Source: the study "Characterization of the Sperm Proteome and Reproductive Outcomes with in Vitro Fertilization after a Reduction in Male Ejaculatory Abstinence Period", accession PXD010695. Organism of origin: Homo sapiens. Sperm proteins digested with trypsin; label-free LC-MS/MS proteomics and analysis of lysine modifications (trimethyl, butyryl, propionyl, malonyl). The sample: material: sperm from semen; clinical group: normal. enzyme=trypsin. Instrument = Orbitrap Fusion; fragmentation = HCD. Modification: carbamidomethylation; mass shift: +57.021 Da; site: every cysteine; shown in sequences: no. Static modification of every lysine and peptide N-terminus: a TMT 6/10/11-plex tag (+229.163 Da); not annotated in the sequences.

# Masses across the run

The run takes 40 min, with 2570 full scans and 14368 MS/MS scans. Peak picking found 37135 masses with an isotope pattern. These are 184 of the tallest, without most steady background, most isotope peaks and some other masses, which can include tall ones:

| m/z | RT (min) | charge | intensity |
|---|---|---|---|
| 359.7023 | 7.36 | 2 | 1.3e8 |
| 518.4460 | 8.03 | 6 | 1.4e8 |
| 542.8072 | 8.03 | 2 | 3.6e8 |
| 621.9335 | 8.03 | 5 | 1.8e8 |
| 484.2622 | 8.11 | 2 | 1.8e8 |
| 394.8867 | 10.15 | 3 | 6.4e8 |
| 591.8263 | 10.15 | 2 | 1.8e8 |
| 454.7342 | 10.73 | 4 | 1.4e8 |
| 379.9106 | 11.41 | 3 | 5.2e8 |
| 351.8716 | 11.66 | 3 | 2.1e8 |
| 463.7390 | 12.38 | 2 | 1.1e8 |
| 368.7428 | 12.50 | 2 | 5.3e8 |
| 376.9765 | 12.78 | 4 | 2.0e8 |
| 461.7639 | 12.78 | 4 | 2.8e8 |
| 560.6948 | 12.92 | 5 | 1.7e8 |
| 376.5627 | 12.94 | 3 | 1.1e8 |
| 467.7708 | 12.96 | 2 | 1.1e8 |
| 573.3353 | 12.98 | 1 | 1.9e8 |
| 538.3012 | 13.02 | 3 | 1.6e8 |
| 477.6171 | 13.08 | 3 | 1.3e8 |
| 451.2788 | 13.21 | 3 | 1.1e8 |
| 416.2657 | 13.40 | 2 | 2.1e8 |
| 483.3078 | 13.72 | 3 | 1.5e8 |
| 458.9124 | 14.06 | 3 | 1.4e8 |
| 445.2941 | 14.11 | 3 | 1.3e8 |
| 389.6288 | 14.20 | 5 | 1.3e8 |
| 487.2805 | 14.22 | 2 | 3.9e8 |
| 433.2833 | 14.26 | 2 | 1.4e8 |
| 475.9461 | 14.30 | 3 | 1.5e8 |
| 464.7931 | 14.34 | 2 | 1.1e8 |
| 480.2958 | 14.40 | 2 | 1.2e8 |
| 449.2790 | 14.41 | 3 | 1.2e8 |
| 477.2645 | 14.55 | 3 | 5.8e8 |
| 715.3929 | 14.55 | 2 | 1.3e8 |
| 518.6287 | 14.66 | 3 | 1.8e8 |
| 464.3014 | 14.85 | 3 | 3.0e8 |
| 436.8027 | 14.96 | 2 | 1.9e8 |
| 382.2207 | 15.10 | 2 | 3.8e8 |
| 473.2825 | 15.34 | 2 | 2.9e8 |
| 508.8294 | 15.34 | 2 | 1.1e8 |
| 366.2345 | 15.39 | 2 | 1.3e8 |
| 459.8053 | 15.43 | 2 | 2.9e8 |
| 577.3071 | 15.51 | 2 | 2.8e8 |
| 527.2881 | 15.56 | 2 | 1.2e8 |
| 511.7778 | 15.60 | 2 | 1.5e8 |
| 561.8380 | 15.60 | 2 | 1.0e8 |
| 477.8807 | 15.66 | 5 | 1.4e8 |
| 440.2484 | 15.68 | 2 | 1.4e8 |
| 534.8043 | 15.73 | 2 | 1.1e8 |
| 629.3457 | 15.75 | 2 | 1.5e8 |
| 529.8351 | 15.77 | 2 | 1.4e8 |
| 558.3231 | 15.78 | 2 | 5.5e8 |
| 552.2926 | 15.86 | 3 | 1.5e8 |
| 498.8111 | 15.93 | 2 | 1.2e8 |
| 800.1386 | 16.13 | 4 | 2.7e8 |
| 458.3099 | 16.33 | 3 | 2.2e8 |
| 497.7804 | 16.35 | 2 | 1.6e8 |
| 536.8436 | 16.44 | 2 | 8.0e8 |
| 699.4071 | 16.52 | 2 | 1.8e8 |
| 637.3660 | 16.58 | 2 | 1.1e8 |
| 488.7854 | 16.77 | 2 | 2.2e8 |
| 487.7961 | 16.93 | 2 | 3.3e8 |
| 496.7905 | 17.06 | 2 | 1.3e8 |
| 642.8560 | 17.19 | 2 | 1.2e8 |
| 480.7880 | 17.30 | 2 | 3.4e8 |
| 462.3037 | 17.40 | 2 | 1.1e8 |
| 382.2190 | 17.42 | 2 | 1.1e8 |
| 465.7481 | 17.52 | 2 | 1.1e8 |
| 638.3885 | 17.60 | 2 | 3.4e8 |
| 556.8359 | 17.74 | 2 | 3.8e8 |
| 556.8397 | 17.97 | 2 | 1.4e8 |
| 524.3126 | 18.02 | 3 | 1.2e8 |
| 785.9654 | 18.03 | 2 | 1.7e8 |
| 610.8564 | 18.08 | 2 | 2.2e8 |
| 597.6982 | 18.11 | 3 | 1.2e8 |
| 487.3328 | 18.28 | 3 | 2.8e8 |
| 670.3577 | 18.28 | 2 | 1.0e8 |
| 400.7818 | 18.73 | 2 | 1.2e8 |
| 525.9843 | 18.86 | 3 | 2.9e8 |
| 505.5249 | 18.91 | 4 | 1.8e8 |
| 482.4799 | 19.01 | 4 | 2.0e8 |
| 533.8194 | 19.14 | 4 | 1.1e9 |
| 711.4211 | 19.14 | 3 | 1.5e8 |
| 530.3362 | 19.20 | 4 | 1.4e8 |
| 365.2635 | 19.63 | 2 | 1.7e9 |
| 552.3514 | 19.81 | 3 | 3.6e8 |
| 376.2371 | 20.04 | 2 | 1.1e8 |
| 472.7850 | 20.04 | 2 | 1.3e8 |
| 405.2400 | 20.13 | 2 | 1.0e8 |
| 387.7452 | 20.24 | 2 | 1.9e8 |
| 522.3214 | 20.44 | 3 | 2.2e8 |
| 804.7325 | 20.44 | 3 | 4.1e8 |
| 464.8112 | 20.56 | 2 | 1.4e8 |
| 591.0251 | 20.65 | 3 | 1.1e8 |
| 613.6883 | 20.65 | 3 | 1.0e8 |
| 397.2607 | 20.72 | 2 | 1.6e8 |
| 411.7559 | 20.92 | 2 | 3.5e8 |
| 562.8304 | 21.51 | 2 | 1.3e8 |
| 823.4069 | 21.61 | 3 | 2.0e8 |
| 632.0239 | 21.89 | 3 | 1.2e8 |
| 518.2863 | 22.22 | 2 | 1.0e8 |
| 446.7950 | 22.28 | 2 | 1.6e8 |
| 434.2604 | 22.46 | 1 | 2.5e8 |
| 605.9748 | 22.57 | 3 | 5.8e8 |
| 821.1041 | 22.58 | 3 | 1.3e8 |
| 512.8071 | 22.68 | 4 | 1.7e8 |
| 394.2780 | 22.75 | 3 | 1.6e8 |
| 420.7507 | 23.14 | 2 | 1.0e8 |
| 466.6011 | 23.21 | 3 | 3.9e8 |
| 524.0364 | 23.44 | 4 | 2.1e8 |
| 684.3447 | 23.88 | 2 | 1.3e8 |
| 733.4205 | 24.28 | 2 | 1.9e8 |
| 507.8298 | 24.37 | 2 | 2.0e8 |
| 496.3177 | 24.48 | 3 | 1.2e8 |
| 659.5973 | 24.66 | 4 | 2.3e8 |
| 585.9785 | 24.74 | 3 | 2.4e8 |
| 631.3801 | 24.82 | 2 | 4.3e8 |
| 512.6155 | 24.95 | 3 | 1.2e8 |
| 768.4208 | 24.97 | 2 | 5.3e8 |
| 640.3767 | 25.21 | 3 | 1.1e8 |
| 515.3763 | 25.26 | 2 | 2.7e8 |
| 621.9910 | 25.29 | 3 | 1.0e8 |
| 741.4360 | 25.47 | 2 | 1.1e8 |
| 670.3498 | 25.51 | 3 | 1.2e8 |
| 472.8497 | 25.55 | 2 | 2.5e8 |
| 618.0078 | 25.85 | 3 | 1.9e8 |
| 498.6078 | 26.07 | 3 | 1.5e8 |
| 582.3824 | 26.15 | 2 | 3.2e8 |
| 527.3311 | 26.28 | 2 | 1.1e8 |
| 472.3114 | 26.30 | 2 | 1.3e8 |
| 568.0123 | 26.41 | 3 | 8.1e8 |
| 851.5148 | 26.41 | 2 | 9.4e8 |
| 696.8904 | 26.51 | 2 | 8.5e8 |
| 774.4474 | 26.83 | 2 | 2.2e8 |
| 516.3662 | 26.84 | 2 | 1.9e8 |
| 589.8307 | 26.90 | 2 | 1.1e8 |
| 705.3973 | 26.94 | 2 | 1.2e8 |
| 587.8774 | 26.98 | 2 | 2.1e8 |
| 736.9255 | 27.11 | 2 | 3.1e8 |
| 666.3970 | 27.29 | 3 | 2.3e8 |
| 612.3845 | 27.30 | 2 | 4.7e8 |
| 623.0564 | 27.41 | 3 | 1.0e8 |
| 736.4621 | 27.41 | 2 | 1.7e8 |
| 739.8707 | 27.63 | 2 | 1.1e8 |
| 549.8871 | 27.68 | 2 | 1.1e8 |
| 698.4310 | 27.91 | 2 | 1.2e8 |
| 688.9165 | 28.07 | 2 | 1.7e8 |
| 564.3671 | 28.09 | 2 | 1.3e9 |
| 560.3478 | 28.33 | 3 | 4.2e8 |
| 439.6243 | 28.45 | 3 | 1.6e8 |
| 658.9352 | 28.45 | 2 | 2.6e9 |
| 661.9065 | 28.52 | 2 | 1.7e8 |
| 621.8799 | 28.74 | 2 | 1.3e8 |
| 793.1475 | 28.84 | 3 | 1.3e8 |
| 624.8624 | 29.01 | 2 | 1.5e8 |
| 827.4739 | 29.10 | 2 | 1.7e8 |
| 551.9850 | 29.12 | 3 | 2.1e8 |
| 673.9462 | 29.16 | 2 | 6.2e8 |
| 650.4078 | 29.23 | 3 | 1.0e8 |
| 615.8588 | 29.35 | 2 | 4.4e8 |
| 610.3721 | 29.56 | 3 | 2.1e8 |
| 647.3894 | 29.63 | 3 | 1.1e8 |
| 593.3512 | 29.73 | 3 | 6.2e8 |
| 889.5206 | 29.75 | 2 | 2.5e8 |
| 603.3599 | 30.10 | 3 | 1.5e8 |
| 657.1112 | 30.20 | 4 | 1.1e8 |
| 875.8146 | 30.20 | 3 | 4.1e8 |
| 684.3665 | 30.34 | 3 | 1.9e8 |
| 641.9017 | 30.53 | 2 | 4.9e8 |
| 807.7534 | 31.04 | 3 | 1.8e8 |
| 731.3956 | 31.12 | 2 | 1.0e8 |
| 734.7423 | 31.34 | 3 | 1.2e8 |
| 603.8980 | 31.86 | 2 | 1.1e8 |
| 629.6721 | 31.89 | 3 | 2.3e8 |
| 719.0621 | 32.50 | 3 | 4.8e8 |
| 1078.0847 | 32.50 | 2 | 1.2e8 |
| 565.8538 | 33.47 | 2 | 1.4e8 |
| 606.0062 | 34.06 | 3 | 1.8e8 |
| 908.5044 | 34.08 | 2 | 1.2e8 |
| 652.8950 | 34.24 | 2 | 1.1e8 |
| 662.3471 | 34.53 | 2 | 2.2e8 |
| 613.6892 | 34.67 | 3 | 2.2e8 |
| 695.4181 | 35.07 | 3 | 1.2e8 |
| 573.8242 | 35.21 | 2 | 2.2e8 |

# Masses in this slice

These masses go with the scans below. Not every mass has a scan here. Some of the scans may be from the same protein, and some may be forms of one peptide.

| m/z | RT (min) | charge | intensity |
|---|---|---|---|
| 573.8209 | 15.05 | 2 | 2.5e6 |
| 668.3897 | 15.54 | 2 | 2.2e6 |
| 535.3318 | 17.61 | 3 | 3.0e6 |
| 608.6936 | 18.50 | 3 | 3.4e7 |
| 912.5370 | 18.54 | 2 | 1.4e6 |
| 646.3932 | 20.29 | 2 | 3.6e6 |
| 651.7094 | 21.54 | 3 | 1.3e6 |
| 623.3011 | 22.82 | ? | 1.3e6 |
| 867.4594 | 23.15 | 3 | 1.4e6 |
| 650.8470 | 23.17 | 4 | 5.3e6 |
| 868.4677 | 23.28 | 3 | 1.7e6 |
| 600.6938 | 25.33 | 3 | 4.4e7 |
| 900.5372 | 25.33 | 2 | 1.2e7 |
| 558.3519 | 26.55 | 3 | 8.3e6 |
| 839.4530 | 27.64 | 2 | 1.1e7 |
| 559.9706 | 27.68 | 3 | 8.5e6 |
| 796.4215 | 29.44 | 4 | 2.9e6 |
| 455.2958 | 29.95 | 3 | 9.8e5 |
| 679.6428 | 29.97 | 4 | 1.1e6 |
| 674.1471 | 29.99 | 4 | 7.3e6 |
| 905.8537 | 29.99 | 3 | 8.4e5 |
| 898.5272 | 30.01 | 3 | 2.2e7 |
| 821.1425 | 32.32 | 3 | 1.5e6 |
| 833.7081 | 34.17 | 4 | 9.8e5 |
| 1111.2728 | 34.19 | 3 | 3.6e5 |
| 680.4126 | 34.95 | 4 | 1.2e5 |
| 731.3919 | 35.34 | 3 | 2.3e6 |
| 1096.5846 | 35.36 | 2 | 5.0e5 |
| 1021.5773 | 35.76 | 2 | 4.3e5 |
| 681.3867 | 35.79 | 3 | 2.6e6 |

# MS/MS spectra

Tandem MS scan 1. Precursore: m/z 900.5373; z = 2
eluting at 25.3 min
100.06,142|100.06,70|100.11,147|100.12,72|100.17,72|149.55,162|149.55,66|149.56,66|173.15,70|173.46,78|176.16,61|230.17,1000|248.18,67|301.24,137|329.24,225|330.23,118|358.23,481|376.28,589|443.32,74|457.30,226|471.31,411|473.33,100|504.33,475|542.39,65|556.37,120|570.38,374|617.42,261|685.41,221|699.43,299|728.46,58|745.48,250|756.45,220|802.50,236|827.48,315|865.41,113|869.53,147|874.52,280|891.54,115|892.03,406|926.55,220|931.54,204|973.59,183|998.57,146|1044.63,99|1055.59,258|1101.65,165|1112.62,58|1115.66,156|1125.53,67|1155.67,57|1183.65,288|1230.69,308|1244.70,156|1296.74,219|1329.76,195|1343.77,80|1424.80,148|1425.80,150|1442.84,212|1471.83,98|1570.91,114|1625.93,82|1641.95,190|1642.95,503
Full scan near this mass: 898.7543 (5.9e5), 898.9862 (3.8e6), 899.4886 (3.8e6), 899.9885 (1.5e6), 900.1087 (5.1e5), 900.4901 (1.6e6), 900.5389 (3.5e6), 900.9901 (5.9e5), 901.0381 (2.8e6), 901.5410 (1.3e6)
Best match: VQVEAIEGGALQK (0.99)
Protein: Nucleotide exchange factor SIL1 (SIL1, Q9H173)
Labelled peaks: 376.28 is y1, 504.33 is y2, 617.42 is y3, 745.48 is y5, 802.50 is y6, 931.54 is y7, 1044.63 is y8, 1115.66 is y9, 1244.70 is y10, 1343.77 is y11, 1471.83 is y12, 329.24 is b1, 457.30 is b2, 556.37 is b3, 685.41 is b4, 756.45 is b5, 869.53 is b6, 998.57 is b7, 1055.59 is b8, 1112.62 is b9, 1183.65 is b10, 1296.74 is b11, 1424.80 is b12, 728.46 is y5-NH3, 301.24 is a1, 1155.67 is a10, 230.17 is cleaved tag, 1425.80 is b12+i

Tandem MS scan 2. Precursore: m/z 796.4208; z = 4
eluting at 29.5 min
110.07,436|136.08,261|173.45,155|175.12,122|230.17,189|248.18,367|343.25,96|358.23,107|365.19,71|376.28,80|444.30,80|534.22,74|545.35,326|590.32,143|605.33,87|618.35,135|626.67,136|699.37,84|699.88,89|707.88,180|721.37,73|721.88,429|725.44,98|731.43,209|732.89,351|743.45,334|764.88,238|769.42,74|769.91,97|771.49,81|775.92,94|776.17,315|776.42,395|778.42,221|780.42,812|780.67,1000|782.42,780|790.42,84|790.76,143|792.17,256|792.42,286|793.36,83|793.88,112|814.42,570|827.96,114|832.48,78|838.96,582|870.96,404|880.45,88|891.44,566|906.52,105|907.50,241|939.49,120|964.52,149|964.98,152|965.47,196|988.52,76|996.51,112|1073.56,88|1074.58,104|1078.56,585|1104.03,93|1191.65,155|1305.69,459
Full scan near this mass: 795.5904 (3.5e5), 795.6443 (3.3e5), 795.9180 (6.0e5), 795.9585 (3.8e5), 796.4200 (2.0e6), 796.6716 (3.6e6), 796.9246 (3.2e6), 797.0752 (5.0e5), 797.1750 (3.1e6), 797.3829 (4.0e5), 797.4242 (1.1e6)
Best match: not identified

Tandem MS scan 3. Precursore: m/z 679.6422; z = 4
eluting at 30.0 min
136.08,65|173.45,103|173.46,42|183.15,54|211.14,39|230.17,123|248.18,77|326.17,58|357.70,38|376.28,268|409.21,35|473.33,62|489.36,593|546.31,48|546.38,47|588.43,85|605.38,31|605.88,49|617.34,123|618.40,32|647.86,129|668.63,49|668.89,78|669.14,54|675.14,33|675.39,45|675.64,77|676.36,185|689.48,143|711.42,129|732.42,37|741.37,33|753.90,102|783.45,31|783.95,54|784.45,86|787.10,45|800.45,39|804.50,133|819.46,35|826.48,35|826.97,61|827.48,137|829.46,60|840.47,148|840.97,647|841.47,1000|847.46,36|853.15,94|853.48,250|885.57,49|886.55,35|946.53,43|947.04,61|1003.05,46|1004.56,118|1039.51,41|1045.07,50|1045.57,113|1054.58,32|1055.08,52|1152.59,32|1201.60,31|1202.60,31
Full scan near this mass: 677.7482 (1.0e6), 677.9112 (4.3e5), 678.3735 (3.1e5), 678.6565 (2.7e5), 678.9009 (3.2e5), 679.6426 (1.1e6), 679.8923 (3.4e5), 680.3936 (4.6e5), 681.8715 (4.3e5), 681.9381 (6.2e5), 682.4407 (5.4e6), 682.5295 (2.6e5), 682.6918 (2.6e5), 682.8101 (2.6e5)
Best match: STQAPLIIRPDSGNPLDTVLK plus a sodium ion in place of a proton (+21.982 Da), site not determined (0.90)
Protein: Nicotinamide phosphoribosyltransferase (NAMPT, P43490)
Labelled peaks: 376.28 is y1, 489.36 is y2, 588.43 is y3, 826.48 is y5, 647.86 is y10^2, 753.90 is y12^2, 800.45 is y20^3, 546.31 is b3, 617.34 is b4, 827.48 is b6, 605.38 is b9^2, 711.42 is b11^2, 783.45 is b13^2, 840.47 is b14^2, 675.14 is precursor-H2O^4, 675.39 is precursor-NH3^4, 230.17 is cleaved tag, 675.64 is precursor-NH3^4+i, 783.95 is b13^2+i, 784.45 is b13^2+2i

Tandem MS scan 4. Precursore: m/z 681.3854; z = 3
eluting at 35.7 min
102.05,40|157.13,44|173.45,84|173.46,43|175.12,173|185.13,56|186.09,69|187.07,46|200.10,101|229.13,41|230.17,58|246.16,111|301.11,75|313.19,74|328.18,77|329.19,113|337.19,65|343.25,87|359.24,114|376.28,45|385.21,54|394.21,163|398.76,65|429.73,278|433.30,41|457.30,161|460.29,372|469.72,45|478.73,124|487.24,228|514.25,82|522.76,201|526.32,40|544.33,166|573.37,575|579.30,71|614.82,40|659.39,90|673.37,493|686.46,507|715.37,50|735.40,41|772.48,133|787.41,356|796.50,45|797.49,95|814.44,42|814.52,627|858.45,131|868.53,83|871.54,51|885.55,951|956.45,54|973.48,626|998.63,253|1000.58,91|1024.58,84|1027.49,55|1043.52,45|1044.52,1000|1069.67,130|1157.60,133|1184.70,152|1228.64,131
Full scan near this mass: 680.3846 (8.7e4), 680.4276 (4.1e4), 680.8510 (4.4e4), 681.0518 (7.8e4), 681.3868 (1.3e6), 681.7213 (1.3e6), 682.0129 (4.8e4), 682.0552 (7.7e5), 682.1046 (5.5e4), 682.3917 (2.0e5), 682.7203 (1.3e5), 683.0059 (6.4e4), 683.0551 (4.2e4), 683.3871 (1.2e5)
Best match: INSENADALAQLLTLAR (0.99)
Protein: E3 ubiquitin-protein ligase UBR1 (UBR1, Q8IWV7)
Labelled peaks: 175.12 is y1, 246.16 is y2, 359.24 is y3, 460.29 is y4, 573.37 is y5, 686.46 is y6, 814.52 is y7, 885.55 is y8, 998.63 is y9, 1069.67 is y10, 1184.70 is y11, 343.25 is b1, 457.30 is b2, 544.33 is b3, 673.37 is b4, 787.41 is b5, 858.45 is b6, 973.48 is b7, 1044.52 is b8, 1157.60 is b9, 1228.64 is b10, 229.13 is y2-NH3, 796.50 is y7-H2O, 797.49 is y7-NH3, 398.76 is y7-H2O^2, 868.53 is y8-NH3, 526.32 is b3-H2O, 956.45 is b7-NH3, 1027.49 is b8-NH3, 157.13 is int AL-CO, 185.13 is int AL, 186.09 is int NA, 187.07 is int AD, 200.10 is int AQ, 301.11 is int NAD, 313.19 is int LAQ, 102.05 is Imm-E, 230.17 is cleaved tag

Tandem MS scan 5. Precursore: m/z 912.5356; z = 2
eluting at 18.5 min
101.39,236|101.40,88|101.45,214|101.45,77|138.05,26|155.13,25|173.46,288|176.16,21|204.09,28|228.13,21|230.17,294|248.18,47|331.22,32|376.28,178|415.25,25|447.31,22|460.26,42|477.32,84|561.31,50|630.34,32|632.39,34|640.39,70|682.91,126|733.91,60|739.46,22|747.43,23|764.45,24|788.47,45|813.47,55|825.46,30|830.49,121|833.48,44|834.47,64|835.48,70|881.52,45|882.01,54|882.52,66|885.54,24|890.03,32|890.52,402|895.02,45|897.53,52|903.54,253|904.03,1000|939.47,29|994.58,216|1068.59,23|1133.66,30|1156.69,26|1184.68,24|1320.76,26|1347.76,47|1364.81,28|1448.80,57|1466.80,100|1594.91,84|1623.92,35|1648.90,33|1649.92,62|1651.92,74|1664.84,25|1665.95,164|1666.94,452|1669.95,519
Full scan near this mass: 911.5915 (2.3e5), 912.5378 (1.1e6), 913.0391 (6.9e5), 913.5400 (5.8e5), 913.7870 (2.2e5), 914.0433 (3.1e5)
Best match: TETIRPASVYTK (0.99)
Protein: Carnitine O-palmitoyltransferase 2, mitochondrial (CPT2, P23786)
Labelled peaks: 376.28 is y1, 477.32 is y2, 640.39 is y3, 739.46 is y4, 897.53 is y6, 994.58 is y7, 632.39 is y9^2, 1364.81 is y10, 682.91 is y10^2, 747.43 is y11^2, 331.22 is b1, 460.26 is b2, 561.31 is b3, 830.49 is b5, 1184.68 is b9, 1448.80 is b11, 1133.66 is y8-NH3, 813.47 is b5-NH3, 1068.59 is b8-NH3, 1156.69 is a9, 903.54 is precursor-H2O^2, 904.03 is precursor-NH3^2, 230.17 is cleaved tag

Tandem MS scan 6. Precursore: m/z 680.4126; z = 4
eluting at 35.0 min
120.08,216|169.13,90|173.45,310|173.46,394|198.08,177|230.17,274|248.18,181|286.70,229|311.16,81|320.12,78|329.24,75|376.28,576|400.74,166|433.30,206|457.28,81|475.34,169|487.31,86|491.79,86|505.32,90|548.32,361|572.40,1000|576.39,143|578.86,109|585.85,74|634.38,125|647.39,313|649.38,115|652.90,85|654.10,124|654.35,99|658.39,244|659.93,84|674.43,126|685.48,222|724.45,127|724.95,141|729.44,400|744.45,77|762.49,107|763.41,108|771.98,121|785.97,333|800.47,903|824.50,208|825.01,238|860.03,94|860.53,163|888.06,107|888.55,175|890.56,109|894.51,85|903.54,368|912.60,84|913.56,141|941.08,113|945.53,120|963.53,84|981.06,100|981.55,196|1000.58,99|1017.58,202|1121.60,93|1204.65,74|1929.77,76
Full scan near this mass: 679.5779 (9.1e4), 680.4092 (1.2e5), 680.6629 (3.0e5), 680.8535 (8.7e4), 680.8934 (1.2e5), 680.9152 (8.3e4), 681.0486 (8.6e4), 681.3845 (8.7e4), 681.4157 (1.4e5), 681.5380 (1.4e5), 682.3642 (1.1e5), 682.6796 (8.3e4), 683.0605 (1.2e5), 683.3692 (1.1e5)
Best match: VLSEAAISASLEKFEIPVK (0.99)
Protein: Fatty acid CoA ligase Acsl3 (ACSL3, O95573)
Labelled peaks: 376.28 is y1, 475.34 is y2, 572.40 is y3, 286.70 is y3^2, 685.48 is y4, 659.93 is y7^2, 724.45 is y8^2, 824.50 is y10^2, 860.03 is y11^2, 903.54 is y12^2, 548.32 is y16^4, 329.24 is b1, 658.39 is b4, 729.44 is b5, 800.47 is b6, 913.56 is b7, 1000.58 is b8, 1017.58 is b15^2, 487.31 is int EK, 634.38 is int EKF, 763.41 is int EKFE, 120.08 is Imm-F, 230.17 is cleaved tag, 724.95 is y8^2+i, 825.01 is y10^2+i, 860.53 is y11^2+i

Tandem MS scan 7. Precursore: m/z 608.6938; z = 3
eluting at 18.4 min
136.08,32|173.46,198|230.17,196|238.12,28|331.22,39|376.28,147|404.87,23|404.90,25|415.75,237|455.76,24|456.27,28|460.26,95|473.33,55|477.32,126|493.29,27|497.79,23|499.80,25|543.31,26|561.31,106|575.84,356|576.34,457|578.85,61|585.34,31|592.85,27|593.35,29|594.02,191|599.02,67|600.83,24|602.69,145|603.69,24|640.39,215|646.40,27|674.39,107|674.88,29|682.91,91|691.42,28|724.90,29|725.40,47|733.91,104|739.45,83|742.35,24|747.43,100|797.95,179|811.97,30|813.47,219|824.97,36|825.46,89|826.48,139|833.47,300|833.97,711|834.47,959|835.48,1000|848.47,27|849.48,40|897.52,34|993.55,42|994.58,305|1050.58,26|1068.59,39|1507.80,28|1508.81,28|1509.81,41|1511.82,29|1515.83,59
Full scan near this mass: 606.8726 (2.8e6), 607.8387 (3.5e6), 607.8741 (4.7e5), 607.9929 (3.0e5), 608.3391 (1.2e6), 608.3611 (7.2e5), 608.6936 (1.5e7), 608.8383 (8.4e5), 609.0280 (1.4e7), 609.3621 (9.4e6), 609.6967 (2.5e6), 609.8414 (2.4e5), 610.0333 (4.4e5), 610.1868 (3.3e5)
The same neutral mass as scan 5, at another charge and at about the same time. The peaks in common include scan 5's y1, y2, y3, y4, y6, y7, y10^2 and y11^2.
Best match: TETIRPASVYTK (0.99)
Protein: Carnitine O-palmitoyltransferase 2, mitochondrial (CPT2, P23786)
Labelled peaks: 376.28 is y1, 477.32 is y2, 640.39 is y3, 739.45 is y4, 826.48 is y5, 897.52 is y6, 994.58 is y7, 497.79 is y7^2, 575.84 is y8^2, 682.91 is y10^2, 747.43 is y11^2, 331.22 is b1, 460.26 is b2, 561.31 is b3, 674.39 is b4, 415.75 is b5^2, 499.80 is b7^2, 543.31 is b8^2, 592.85 is b9^2, 724.90 is b11^2, 813.47 is b5-NH3, 455.76 is b6-NH3^2, 1068.59 is b8-NH3, 646.40 is a4, 602.69 is precursor-H2O^3, 136.08 is Imm-Y, 230.17 is cleaved tag, 456.27 is b6-NH3^2+i, 576.34 is y8^2+i, 593.35 is b9^2+i, 725.40 is b11^2+i

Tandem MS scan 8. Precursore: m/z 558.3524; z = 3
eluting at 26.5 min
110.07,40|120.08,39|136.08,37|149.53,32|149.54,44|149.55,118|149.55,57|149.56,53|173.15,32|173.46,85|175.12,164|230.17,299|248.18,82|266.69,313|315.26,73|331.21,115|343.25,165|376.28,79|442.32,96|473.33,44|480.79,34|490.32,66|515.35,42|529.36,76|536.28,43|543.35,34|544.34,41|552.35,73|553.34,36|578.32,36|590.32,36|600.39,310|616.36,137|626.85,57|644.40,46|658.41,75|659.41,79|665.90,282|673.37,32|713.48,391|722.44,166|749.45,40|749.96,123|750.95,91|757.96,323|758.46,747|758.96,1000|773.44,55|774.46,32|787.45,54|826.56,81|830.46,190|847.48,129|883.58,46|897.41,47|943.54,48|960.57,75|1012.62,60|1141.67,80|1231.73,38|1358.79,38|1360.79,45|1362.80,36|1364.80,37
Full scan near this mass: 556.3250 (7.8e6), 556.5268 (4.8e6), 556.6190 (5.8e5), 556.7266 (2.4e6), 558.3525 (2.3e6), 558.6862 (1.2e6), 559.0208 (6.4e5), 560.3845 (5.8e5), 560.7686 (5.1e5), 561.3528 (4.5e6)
Best match: RTLLIDELNK (0.50)
Protein: Anillin (ANLN, Q9NQW6), if the peptide is right
Labelled peaks: 376.28 is y1, 490.32 is y2, 847.48 is y5, 960.57 is y6, 480.79 is y6^2, 644.40 is y9^2, 600.39 is b3, 713.48 is b4, 826.56 is b5, 830.46 is y5-NH3, 943.54 is y6-NH3, 552.35 is precursor-H2O^3, 230.17 is cleaved tag

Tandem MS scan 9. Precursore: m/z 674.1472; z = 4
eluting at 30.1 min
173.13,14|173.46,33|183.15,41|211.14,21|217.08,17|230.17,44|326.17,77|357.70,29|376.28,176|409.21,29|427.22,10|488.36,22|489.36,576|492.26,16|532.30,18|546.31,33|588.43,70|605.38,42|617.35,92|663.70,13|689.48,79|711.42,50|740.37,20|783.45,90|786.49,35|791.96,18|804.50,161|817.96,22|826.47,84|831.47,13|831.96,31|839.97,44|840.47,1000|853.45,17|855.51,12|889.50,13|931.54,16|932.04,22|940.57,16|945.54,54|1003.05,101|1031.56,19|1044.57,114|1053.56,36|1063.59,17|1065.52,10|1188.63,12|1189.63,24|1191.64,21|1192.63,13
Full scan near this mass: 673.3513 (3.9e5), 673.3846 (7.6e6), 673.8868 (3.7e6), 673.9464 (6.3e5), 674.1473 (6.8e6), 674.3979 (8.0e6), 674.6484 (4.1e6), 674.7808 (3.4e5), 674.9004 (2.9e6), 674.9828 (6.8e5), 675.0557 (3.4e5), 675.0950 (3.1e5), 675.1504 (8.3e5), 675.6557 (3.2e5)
Compared with scan 3, this peptide measures about 21.98 Da lighter. Shared peaks include that scan's b4, b9^2, b11^2, b13^2, b14^2, y1, y2 and y3. Shifted by that mass: scan 3's y5 to 804.50.
Best match: STQAPLIIRPDSGNPLDTVLK (0.99)
Protein: Nicotinamide phosphoribosyltransferase (NAMPT, P43490)
Labelled peaks: 376.28 is y1, 489.36 is y2, 588.43 is y3, 689.48 is y4, 804.50 is y5, 546.31 is b3, 617.35 is b4, 940.57 is b7, 605.38 is b9^2, 711.42 is b11^2, 783.45 is b13^2, 840.47 is b14^2, 945.54 is b16^2, 1003.05 is b17^2, 786.49 is y5-H2O, 831.47 is b14-H2O^2, 831.96 is b14-NH3^2, 1044.57 is b18-H2O^2, 183.15 is int PL-CO, 211.14 is int PL, 217.08 is int DT, 326.17 is int PLD, 427.22 is int PLDT, 230.17 is cleaved tag

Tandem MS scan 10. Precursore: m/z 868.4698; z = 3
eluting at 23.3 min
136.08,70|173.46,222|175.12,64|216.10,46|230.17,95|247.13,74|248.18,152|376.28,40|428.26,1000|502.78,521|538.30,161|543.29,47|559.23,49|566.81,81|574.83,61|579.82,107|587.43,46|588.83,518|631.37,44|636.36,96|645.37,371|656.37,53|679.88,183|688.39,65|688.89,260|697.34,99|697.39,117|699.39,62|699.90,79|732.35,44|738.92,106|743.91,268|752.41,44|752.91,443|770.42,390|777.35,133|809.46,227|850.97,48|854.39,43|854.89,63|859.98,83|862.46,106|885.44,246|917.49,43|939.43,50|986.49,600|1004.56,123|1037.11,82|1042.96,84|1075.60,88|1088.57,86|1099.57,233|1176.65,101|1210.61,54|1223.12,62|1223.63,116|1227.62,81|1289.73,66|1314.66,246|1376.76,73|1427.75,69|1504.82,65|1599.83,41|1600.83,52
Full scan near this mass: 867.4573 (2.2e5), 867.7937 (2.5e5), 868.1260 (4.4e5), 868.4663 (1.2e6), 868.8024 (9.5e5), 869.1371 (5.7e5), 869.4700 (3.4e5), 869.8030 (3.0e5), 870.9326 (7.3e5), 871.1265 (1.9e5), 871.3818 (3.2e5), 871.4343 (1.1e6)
Best match: KACADATLSQITN[Deamidated]NIDPVGR (0.99)
Protein: Guanine nucleotide-binding protein G(I)/G(S)/G(T) subunit beta-1 (GNB1, P62873)
Labelled peaks: 175.12 is y1, 428.26 is y4, 543.29 is y5, 656.37 is y6, 770.42 is y7, 885.44 is y8, 986.49 is y9, 1099.57 is y10, 1314.66 is y12, 1427.75 is y13, 1599.83 is y15, 587.43 is b1, 1004.56 is b5, 502.78 is b5^2, 1075.60 is b6, 538.30 is b6^2, 1176.65 is b7, 588.83 is b7^2, 1289.73 is b8, 645.37 is b8^2, 1376.76 is b9, 688.89 is b9^2, 1504.82 is b10, 752.91 is b10^2, 809.46 is b11^2, 859.98 is b12^2, 917.49 is b13^2, 1088.57 is b16^2, 1210.61 is y11-NH3, 579.82 is b7-H2O^2, 636.36 is b8-H2O^2, 679.88 is b9-H2O^2, 743.91 is b10-H2O^2, 850.97 is b12-H2O^2, 862.46 is precursor-H2O^3, 216.10 is int SQ, 230.17 is cleaved tag, 1600.83 is y15+i

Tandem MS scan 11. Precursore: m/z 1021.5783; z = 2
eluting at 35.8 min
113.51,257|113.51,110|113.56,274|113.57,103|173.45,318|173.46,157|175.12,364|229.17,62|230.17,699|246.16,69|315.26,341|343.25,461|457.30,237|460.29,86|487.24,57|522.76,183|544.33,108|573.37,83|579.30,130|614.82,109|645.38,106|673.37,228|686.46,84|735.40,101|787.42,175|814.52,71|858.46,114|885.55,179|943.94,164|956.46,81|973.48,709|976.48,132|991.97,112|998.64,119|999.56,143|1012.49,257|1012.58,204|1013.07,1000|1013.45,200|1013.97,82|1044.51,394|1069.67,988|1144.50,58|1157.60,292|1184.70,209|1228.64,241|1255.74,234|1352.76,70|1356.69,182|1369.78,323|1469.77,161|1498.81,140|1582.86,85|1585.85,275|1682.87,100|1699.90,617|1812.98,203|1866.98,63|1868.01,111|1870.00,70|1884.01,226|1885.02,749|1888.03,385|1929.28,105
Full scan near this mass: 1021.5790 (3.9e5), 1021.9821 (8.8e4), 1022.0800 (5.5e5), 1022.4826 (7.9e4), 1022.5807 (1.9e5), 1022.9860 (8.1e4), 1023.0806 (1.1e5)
Same neutral mass as scan 4, at another charge and at about the same time. The peaks in common include scan 4's y4, y5, y6, y7, y8, y9, y10 and y11.
Best match: INSENADALAQLLTLAR (0.99)
Protein: E3 ubiquitin-protein ligase UBR1 (UBR1, Q8IWV7)
Labelled peaks: 175.12 is y1, 246.16 is y2, 460.29 is y4, 573.37 is y5, 686.46 is y6, 814.52 is y7, 885.55 is y8, 998.64 is y9, 1069.67 is y10, 1184.70 is y11, 1255.74 is y12, 1369.78 is y13, 1498.81 is y14, 1585.85 is y15, 1699.90 is y16, 343.25 is b1, 457.30 is b2, 544.33 is b3, 673.37 is b4, 787.42 is b5, 858.46 is b6, 973.48 is b7, 1044.51 is b8, 1157.60 is b9, 1228.64 is b10, 1356.69 is b11, 1469.77 is b12, 1582.86 is b13, 1352.76 is y13-NH3, 1682.87 is y16-NH3, 956.46 is b7-NH3, 315.26 is a1, 645.38 is a4, 1012.58 is precursor-H2O^2, 230.17 is cleaved tag

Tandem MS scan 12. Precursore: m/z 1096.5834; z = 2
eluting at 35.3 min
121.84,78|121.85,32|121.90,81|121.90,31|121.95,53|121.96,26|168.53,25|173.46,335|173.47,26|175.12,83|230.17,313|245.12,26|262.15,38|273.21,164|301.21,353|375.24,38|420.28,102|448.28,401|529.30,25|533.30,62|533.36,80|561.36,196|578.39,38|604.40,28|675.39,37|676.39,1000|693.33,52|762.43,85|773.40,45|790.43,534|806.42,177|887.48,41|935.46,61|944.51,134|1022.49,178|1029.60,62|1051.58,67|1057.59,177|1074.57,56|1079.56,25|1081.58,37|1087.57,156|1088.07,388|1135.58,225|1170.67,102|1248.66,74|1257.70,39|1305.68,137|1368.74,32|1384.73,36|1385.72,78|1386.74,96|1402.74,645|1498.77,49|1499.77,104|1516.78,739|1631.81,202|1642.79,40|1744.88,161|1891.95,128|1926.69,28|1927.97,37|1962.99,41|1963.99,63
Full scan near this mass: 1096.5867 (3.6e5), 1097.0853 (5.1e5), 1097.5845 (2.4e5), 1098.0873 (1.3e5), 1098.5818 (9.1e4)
Best match: AFLDNPGILSELCGTLSR (0.99)
Protein: Armadillo repeat-containing protein 6 (ARMC6, Q6NXE6)
Labelled peaks: 175.12 is y1, 262.15 is y2, 375.24 is y3, 533.30 is y5, 693.33 is y6, 806.42 is y7, 935.46 is y8, 1022.49 is y9, 1135.58 is y10, 1248.66 is y11, 1305.68 is y12, 1402.74 is y13, 1516.78 is y14, 1631.81 is y15, 1744.88 is y16, 1891.95 is y17, 301.21 is b1, 448.28 is b2, 561.36 is b3, 676.39 is b4, 790.43 is b5, 887.48 is b6, 944.51 is b7, 1057.59 is b8, 1170.67 is b9, 1257.70 is b10, 1386.74 is b11, 245.12 is y2-NH3, 1384.73 is y13-H2O, 1498.77 is y14-H2O, 773.40 is b5-NH3, 1368.74 is b11-H2O, 273.21 is a1, 420.28 is a2, 533.36 is a3, 762.43 is a5, 1029.60 is a8, 1087.57 is precursor-H2O^2, 1088.07 is precursor-NH3^2, 230.17 is cleaved tag

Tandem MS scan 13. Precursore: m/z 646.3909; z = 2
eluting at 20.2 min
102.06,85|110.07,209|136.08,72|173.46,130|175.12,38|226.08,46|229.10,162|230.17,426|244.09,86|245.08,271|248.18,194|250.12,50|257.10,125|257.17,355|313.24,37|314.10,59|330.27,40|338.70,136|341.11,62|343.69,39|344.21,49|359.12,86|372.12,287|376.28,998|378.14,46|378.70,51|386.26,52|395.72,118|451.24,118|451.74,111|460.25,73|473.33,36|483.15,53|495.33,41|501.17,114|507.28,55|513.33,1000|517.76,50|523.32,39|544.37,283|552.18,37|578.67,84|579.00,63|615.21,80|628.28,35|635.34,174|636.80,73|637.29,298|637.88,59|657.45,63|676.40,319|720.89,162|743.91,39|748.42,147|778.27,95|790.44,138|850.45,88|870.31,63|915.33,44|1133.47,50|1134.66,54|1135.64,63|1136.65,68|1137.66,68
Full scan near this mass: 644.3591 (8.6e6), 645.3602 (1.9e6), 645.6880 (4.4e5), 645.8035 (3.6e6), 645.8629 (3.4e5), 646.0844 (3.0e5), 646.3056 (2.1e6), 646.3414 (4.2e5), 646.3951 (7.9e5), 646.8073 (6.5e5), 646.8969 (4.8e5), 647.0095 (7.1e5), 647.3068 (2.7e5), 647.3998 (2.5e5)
Best match: NYQIPAK (0.98)
Protein: Testis-expressed protein 26 (TEX26, Q8N6G2)
Labelled peaks: 376.28 is y1, 544.37 is y3, 657.45 is y4, 344.21 is b1, 507.28 is b2, 635.34 is b3, 748.42 is b4, 637.88 is precursor-NH3^2, 136.08 is Imm-Y, 230.17 is cleaved tag

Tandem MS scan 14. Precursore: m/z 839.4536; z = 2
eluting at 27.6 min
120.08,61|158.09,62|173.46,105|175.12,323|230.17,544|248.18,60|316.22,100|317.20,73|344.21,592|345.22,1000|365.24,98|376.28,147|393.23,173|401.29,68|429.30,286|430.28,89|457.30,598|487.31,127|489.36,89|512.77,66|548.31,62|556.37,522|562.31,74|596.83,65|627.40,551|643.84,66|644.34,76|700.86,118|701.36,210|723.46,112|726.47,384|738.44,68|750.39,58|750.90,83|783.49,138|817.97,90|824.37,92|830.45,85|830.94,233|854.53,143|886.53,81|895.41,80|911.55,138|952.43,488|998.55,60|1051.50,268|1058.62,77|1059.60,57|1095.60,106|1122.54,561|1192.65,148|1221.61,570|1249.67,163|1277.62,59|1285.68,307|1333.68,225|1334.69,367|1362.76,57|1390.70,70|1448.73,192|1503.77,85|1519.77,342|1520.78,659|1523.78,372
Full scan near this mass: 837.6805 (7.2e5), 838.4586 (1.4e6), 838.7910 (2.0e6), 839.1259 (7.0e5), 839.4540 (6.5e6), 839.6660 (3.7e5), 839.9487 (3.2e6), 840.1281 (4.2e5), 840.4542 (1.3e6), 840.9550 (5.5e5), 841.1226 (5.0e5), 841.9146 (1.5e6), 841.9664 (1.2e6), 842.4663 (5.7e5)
Best match: NIVAVGAGFCDGLR (0.99)
Protein: Glycerol-3-phosphate dehydrogenase 1-like protein (GPD1L, Q8N335)
Labelled peaks: 175.12 is y1, 345.22 is y3, 824.37 is y7, 895.41 is y8, 952.43 is y9, 1051.50 is y10, 1122.54 is y11, 1221.61 is y12, 1334.69 is y13, 344.21 is b1, 457.30 is b2, 556.37 is b3, 627.40 is b4, 726.47 is b5, 783.49 is b6, 854.53 is b7, 911.55 is b8, 1058.62 is b9, 1333.68 is b11, 1390.70 is b12, 158.09 is y1-NH3, 316.22 is a1, 429.30 is a2, 830.45 is precursor-H2O^2, 830.94 is precursor-NH3^2, 120.08 is Imm-F, 230.17 is cleaved tag

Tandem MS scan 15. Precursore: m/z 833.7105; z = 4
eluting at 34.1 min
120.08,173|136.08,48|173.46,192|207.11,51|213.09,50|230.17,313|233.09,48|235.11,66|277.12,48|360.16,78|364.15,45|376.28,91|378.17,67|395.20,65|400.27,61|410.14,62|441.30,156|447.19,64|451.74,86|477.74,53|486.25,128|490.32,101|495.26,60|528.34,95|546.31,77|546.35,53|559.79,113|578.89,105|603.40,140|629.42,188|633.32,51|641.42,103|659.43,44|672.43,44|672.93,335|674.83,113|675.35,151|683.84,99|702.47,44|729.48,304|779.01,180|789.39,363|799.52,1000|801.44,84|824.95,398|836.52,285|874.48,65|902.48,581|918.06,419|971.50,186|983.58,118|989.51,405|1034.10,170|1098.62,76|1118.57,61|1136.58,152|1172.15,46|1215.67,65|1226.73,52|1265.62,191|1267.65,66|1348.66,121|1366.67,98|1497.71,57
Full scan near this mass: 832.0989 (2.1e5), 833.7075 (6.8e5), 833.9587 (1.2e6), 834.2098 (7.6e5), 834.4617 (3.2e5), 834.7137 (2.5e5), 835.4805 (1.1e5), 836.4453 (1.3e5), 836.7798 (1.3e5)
Best match: TSQENISFETMYDVLSTKPVLNK (0.99)
Protein: Acid ceramidase (ASAH1, Q13510)
Labelled peaks: 376.28 is y1, 490.32 is y2, 603.40 is y3, 702.47 is y4, 799.52 is y5, 400.27 is y5^2, 578.89 is y6^2, 629.42 is y7^2, 672.93 is y8^2, 729.48 is y9^2, 779.01 is y10^2, 836.52 is y11^2, 918.06 is y12^2, 983.58 is y13^2, 1034.10 is y14^2, 1098.62 is y15^2, 1172.15 is y16^2, 1215.67 is y17^2, 546.31 is b3, 675.35 is b4, 789.39 is b5, 902.48 is b6, 989.51 is b7, 1136.58 is b8, 1265.62 is b9, 1366.67 is b10, 1497.71 is b11, 971.50 is b7-H2O, 1118.57 is b8-H2O, 1348.66 is b10-H2O, 874.48 is a6, 207.11 is int SF-CO, 233.09 is int TM, 235.11 is int SF, 277.12 is int FE, 360.16 is int FET-H2O, 364.15 is int SFE, 378.17 is int FET, 410.14 is int MYD, 528.34 is int STK-H2O, 546.35 is int STK, 659.43 is int LSTK, 120.08 is Imm-F, 136.08 is Imm-Y, 230.17 is cleaved tag

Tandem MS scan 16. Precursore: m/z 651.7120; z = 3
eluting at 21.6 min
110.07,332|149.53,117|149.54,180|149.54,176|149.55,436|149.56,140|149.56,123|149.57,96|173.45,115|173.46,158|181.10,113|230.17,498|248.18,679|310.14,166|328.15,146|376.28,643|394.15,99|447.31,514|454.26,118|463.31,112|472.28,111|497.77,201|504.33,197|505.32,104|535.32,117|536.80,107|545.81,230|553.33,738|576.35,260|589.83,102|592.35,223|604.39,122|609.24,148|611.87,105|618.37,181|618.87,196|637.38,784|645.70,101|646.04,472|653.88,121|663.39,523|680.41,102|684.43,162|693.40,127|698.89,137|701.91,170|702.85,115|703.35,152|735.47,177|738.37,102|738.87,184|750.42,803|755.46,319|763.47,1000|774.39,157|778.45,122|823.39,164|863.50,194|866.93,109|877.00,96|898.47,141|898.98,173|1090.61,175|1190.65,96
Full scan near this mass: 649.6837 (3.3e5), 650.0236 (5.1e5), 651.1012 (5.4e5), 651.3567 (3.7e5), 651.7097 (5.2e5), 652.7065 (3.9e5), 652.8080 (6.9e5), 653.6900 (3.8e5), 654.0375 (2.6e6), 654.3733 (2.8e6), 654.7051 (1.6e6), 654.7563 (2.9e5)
Best match: HSVPLPTELSSEAK (0.90)
Protein: MICOS complex subunit MIC27 (APOOL, Q6UXV4)
Labelled peaks: 376.28 is y1, 447.31 is y2, 576.35 is y3, 663.39 is y4, 750.42 is y5, 863.50 is y6, 1190.65 is y9, 454.26 is b2, 553.33 is b3, 763.47 is b5, 1090.61 is b8, 545.81 is b8^2, 535.32 is b3-H2O, 472.28 is b7-H2O^2, 536.80 is b8-H2O^2, 735.47 is a5, 645.70 is precursor-H2O^3, 646.04 is precursor-NH3^3, 310.14 is int PTE-H2O, 328.15 is int PTE, 110.07 is Imm-H, 230.17 is cleaved tag

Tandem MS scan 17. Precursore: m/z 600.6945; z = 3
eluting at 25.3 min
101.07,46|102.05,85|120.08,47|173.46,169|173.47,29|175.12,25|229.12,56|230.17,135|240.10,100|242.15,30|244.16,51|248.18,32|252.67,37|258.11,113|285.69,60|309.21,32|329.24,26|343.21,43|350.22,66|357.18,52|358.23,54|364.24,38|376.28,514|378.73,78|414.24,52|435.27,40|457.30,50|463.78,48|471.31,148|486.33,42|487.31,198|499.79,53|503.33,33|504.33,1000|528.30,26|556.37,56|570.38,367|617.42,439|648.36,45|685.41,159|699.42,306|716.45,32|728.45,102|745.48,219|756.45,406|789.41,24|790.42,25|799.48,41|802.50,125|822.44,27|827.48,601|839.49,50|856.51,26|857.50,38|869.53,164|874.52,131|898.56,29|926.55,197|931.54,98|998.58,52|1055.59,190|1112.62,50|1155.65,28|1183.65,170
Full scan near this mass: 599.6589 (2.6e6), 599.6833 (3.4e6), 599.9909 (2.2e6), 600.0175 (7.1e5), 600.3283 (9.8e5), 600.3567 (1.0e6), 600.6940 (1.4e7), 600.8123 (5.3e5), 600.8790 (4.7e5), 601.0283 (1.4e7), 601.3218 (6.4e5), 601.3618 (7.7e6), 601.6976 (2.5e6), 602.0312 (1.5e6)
Same neutral mass as scan 1, at another charge and at about the same time. The peaks in common include that scan's b9, b10, y1, y2, y3, y5, y6 and y7.
Best match: VQVEAIEGGALQK (0.99)
Protein: Nucleotide exchange factor SIL1 (SIL1, Q9H173)
Labelled peaks: 376.28 is y1, 504.33 is y2, 252.67 is y2^2, 617.42 is y3, 309.21 is y3^2, 745.48 is y5, 802.50 is y6, 931.54 is y7, 329.24 is b1, 457.30 is b2, 556.37 is b3, 685.41 is b4, 756.45 is b5, 869.53 is b6, 998.58 is b7, 1055.59 is b8, 1112.62 is b9, 1183.65 is b10, 487.31 is y2-NH3, 244.16 is y2-NH3^2, 728.45 is y5-NH3, 1155.65 is a10, 229.12 is int VE, 242.15 is int LQ, 357.18 is int QVE, 101.07 is Imm-Q, 102.05 is Imm-E, 230.17 is cleaved tag
Probable co-eluting peptide: QLVEQVEQIQK/3 at m/z 600.69, with 471.31 is b2, 570.38 is b3, 699.42 is b4, 827.48 is b5, 874.52 is y5, 926.55 is b6

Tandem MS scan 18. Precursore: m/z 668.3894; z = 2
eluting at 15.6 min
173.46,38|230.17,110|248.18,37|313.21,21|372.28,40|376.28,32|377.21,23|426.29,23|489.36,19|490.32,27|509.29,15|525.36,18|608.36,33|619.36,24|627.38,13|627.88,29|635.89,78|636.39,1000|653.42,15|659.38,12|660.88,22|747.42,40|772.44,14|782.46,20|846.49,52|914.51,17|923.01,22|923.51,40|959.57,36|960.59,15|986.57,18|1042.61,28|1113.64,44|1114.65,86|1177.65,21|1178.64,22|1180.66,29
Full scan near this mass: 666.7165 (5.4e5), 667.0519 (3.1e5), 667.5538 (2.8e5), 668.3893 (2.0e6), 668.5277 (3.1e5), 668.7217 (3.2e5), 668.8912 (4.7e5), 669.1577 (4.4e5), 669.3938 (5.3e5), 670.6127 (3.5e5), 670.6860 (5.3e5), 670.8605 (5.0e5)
Best match: M[Oxidation]IVQENK (0.90)
Protein: Armadillo repeat-containing protein 6 (ARMC6, Q6NXE6)
Labelled peaks: 376.28 is y1, 490.32 is y2, 619.36 is y3, 747.42 is y4, 846.49 is y5, 959.57 is y6, 377.21 is b1, 426.29 is b2-CH4SO, 525.36 is b3-CH4SO, 653.42 is b4-CH4SO, 782.46 is b5-CH4SO, 636.39 is precursor-CH4SO^2, 230.17 is cleaved tag

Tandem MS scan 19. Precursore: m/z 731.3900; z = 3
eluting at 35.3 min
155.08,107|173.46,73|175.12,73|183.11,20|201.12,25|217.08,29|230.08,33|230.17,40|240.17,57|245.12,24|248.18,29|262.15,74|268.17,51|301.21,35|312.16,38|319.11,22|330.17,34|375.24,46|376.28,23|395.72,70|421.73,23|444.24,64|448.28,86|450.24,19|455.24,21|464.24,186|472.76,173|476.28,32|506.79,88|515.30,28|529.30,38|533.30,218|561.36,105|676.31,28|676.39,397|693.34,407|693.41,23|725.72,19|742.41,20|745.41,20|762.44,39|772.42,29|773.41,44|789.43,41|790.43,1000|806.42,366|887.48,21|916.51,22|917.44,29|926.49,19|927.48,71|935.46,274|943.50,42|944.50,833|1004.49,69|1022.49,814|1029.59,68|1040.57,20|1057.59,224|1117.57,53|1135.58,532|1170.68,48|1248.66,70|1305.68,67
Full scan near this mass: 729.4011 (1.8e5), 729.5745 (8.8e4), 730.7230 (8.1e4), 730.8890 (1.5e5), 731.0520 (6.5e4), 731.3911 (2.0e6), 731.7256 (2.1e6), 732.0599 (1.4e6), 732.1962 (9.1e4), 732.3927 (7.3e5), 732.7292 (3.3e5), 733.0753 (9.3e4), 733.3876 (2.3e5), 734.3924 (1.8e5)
The same neutral mass as scan 12, in a different charge state and at about the same time. The peaks in common include that scan's y5, y6, y7, y8, y9, y10, y11 and y12.
Best match: AFLDNPGILSELCGTLSR (0.99)
Protein: Armadillo repeat-containing protein 6 (ARMC6, Q6NXE6)
Labelled peaks: 175.12 is y1, 262.15 is y2, 375.24 is y3, 476.28 is y4, 533.30 is y5, 693.34 is y6, 806.42 is y7, 935.46 is y8, 1022.49 is y9, 1135.58 is y10, 1248.66 is y11, 1305.68 is y12, 301.21 is b1, 448.28 is b2, 561.36 is b3, 676.39 is b4, 790.43 is b5, 887.48 is b6, 944.50 is b7, 1057.59 is b8, 1170.68 is b9, 245.12 is y2-NH3, 515.30 is y5-H2O, 676.31 is y6-NH3, 917.44 is y8-H2O, 1004.49 is y9-H2O, 1117.57 is y10-H2O, 772.42 is b5-H2O, 773.41 is b5-NH3, 926.49 is b7-H2O, 927.48 is b7-NH3, 1040.57 is b8-NH3, 762.44 is a5, 916.51 is a7, 1029.59 is a8, 725.72 is precursor-NH3^3, 155.08 is int PG, 183.11 is int LS-H2O, 201.12 is int LS, 217.08 is int SE, 230.08 is int DN, 268.17 is int PGI, 312.16 is int LSE-H2O, 319.11 is int CGT, 330.17 is int LSE, 230.17 is cleaved tag

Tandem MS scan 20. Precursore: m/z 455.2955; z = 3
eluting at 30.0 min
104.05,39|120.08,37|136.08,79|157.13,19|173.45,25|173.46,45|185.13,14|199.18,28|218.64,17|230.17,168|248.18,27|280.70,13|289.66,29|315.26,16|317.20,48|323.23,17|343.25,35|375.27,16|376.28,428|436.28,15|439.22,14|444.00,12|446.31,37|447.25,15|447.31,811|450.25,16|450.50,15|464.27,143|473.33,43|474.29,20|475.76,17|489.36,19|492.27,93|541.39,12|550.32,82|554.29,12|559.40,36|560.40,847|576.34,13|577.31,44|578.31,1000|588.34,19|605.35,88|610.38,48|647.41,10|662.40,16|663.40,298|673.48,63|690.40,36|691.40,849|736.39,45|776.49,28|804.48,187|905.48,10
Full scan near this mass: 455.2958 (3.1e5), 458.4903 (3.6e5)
Best match: SFNLIIAK (0.99)
Protein: Carnitine O-palmitoyltransferase 2, mitochondrial (CPT2, P23786)
Labelled peaks: 376.28 is y1, 447.31 is y2, 560.40 is y3, 280.70 is y3^2, 673.48 is y4, 317.20 is b1, 464.27 is b2, 578.31 is b3, 691.40 is b4, 804.48 is b5, 436.28 is a2, 550.32 is a3, 663.40 is a4, 776.49 is a5, 157.13 is int IA-CO, 185.13 is int IA, 120.08 is Imm-F, 230.17 is cleaved tag

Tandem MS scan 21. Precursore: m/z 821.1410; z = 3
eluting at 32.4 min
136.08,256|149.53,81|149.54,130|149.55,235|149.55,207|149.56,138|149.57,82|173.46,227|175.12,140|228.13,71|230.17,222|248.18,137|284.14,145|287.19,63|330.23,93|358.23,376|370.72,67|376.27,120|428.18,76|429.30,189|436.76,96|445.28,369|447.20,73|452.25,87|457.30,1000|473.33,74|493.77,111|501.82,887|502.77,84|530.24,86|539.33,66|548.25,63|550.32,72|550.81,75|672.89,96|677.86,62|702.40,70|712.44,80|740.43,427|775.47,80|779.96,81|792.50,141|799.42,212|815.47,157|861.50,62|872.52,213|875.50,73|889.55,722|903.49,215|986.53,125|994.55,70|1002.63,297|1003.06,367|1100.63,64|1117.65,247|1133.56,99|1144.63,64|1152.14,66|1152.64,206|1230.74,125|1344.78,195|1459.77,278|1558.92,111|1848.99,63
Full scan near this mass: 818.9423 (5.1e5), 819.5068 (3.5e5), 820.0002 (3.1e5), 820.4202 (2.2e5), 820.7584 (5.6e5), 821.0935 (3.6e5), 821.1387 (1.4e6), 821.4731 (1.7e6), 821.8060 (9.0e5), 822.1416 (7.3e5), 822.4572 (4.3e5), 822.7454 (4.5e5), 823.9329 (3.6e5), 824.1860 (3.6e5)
Best match: GAVPWYTINLDLPPYKR (0.99)
Protein: Acid ceramidase (ASAH1, Q13510)
Labelled peaks: 175.12 is y1, 792.50 is y4, 889.55 is y5, 445.28 is y5^2, 1002.63 is y6, 501.82 is y6^2, 1117.65 is y7, 1230.74 is y8, 1344.78 is y9, 672.89 is y9^2, 1558.92 is y11, 779.96 is y11^2, 861.50 is y12^2, 1003.06 is y14^2, 287.19 is b1, 358.23 is b2, 457.30 is b3, 740.43 is b5, 903.49 is b6, 1459.77 is b11, 775.47 is y4-NH3, 872.52 is y5-NH3, 436.76 is y5-NH3^2, 1100.63 is y7-NH3, 550.81 is y7-NH3^2, 994.55 is y14-NH3^2, 986.53 is b7-H2O, 330.23 is a2, 429.30 is a3, 712.44 is a5, 875.50 is a6, 815.47 is precursor-NH3^3, 228.13 is int IN, 284.14 is int PW, 447.20 is int PWY, 548.25 is int PWYT, 136.08 is Imm-Y, 230.17 is cleaved tag

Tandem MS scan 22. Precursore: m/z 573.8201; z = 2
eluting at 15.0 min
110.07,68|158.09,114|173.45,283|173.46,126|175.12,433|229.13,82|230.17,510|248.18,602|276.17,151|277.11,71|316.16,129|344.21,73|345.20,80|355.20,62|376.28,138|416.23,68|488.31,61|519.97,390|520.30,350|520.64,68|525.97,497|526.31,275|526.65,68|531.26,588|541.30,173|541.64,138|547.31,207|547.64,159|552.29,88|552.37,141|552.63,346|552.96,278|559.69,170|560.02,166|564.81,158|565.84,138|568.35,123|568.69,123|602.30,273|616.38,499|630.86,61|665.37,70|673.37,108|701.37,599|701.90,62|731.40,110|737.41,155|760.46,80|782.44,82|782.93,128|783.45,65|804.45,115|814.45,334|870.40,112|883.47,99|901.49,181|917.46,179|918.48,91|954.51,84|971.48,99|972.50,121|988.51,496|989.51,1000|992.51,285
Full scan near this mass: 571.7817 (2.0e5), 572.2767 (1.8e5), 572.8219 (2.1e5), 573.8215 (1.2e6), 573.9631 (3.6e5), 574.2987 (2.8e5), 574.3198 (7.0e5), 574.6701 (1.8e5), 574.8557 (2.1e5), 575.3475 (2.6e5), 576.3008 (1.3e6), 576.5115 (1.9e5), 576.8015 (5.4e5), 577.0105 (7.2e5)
Best match: GEDAVISAR (0.99)
Protein: Envoplakin (EVPL, Q92817)
Labelled peaks: 175.12 is y1, 616.38 is y6, 731.40 is y7, 416.23 is b2, 531.26 is b3, 602.30 is b4, 701.37 is b5, 814.45 is b6, 901.49 is b7, 158.09 is y1-NH3, 229.13 is y2-NH3, 316.16 is y3-NH3, 883.47 is b7-H2O, 954.51 is b8-H2O, 673.37 is a5, 564.81 is precursor-H2O^2, 230.17 is cleaved tag

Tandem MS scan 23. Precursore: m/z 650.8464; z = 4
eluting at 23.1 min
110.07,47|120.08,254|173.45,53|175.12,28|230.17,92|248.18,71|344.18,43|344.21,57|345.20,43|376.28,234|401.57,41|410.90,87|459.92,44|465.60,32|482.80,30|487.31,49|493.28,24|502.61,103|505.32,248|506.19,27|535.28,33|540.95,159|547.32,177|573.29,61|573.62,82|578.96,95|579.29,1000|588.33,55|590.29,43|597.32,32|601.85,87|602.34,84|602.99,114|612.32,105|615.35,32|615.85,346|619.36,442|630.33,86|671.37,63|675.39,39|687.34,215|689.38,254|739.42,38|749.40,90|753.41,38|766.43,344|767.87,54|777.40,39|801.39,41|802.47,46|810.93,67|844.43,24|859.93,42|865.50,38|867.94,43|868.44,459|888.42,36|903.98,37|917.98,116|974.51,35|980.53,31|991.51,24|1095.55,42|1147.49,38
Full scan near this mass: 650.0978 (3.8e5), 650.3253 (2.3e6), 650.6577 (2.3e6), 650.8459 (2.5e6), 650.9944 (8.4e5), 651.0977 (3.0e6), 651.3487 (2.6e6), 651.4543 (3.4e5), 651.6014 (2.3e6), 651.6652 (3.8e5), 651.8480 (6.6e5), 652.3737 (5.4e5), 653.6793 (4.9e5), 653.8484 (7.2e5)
Best match: DVYKEHFQDDVFNEK (0.99)
Protein: Nicotinamide phosphoribosyltransferase (NAMPT, P43490)
Labelled peaks: 376.28 is y1, 505.32 is y2, 619.36 is y3, 766.43 is y4, 865.50 is y5, 980.53 is y6, 1095.55 is y7, 345.20 is b1, 482.80 is b4^2, 547.32 is b5^2, 615.85 is b6^2, 410.90 is b6^3, 689.38 is b7^2, 459.92 is b7^3, 753.41 is b8^2, 502.61 is b8^3, 810.93 is b9^2, 540.95 is b9^3, 868.44 is b10^2, 579.29 is b10^3, 917.98 is b11^2, 991.51 is b12^2, 487.31 is y2-H2O, 602.34 is y3-NH3, 749.40 is y4-NH3, 859.93 is b10-NH3^2, 506.19 is int FQDD, 110.07 is Imm-H, 120.08 is Imm-F, 230.17 is cleaved tag
Probable co-eluting peptide: NPFTLGDSSNPGQTER/3 at m/z 650.33, with 175.12 is y1, 588.33 is b3, 590.29 is y5, 687.34 is y6, 801.39 is y7, 802.47 is b5, 888.42 is y8, 974.51 is b7, 1147.49 is y11

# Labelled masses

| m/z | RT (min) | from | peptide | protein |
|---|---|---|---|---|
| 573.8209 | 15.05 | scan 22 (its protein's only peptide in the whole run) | GEDAVISAR | EVPL (rests on one peptide) |
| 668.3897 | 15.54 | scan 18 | M[Oxidation]IVQENK | ARMC6 |
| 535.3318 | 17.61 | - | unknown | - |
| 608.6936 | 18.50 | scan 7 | TETIRPASVYTK | CPT2 |
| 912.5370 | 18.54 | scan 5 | TETIRPASVYTK | CPT2 |
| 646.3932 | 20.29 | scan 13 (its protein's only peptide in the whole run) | NYQIPAK | TEX26 (rests on one peptide) |
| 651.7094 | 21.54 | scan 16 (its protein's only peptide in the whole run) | HSVPLPTELSSEAK | APOOL (rests on one peptide) |
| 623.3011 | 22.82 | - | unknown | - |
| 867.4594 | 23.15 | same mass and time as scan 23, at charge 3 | DVYKEHFQDDVFNEK | NAMPT |
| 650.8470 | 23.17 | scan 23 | DVYKEHFQDDVFNEK | NAMPT |
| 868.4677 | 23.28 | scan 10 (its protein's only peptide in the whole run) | KACADATLSQITN[Deamidated]NIDPVGR | GNB1 (rests on one peptide) |
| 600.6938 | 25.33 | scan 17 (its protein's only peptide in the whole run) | VQVEAIEGGALQK | SIL1 (rests on one peptide) |
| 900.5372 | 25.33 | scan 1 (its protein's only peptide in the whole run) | VQVEAIEGGALQK | SIL1 (rests on one peptide) |
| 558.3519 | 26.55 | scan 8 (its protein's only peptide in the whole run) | RTLLIDELNK (only a guess) | ANLN, if the peptide is right (rests on one peptide) |
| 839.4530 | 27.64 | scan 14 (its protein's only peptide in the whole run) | NIVAVGAGFCDGLR | GPD1L (rests on one peptide) |
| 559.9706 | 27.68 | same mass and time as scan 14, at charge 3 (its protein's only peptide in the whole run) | NIVAVGAGFCDGLR | GPD1L (rests on one peptide) |
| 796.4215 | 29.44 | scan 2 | unknown | - |
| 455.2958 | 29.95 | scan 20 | SFNLIIAK | CPT2 |
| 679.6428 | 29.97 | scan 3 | STQAPLIIRPDSGNPLDTVLK and a sodium ion in place of a proton (+21.982 Da), position not fixed by the fragments | NAMPT |
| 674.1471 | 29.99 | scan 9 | STQAPLIIRPDSGNPLDTVLK | NAMPT |
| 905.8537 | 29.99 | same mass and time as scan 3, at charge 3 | STQAPLIIRPDSGNPLDTVLK and a sodium ion in place of a proton (+21.982 Da), position not fixed by the fragments | NAMPT |
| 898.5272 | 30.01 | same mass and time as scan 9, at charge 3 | STQAPLIIRPDSGNPLDTVLK | NAMPT |
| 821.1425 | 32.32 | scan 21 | GAVPWYTINLDLPPYKR | ASAH1 |
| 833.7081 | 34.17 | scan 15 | TSQENISFETMYDVLSTKPVLNK | ASAH1 |
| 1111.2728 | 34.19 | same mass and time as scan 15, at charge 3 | TSQENISFETMYDVLSTKPVLNK | ASAH1 |
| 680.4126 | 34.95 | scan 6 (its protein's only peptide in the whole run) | VLSEAAISASLEKFEIPVK | ACSL3 (rests on one peptide) |
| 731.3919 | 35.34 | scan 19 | AFLDNPGILSELCGTLSR | ARMC6 |
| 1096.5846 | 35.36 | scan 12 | AFLDNPGILSELCGTLSR | ARMC6 |
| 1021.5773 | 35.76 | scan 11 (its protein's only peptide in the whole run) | INSENADALAQLLTLAR | UBR1 (rests on one peptide) |
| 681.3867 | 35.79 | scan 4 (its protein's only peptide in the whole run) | INSENADALAQLLTLAR | UBR1 (rests on one peptide) |

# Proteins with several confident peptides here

- Scans 3, 9 and 23: 2 peptides of Nicotinamide phosphoribosyltransferase (NAMPT, P43490). These scans cover residues 85-99 and 303-323 of its 491 residues.
- Scans 5, 7 and 20: 2 peptides of Carnitine O-palmitoyltransferase 2, mitochondrial (CPT2, P23786). These scans cover residues 355-362 and 499-510 of its 658 residues.
- Scans 12, 18 and 19: 2 peptides of Armadillo repeat-containing protein 6 (ARMC6, Q6NXE6). These scans cover residues 268-274 and 285-302 of its 501 residues.
- Scans 15 and 21: 2 peptides of Acid ceramidase (ASAH1, Q13510). These scans cover residues 45-61 and 344-366 of its 395 residues.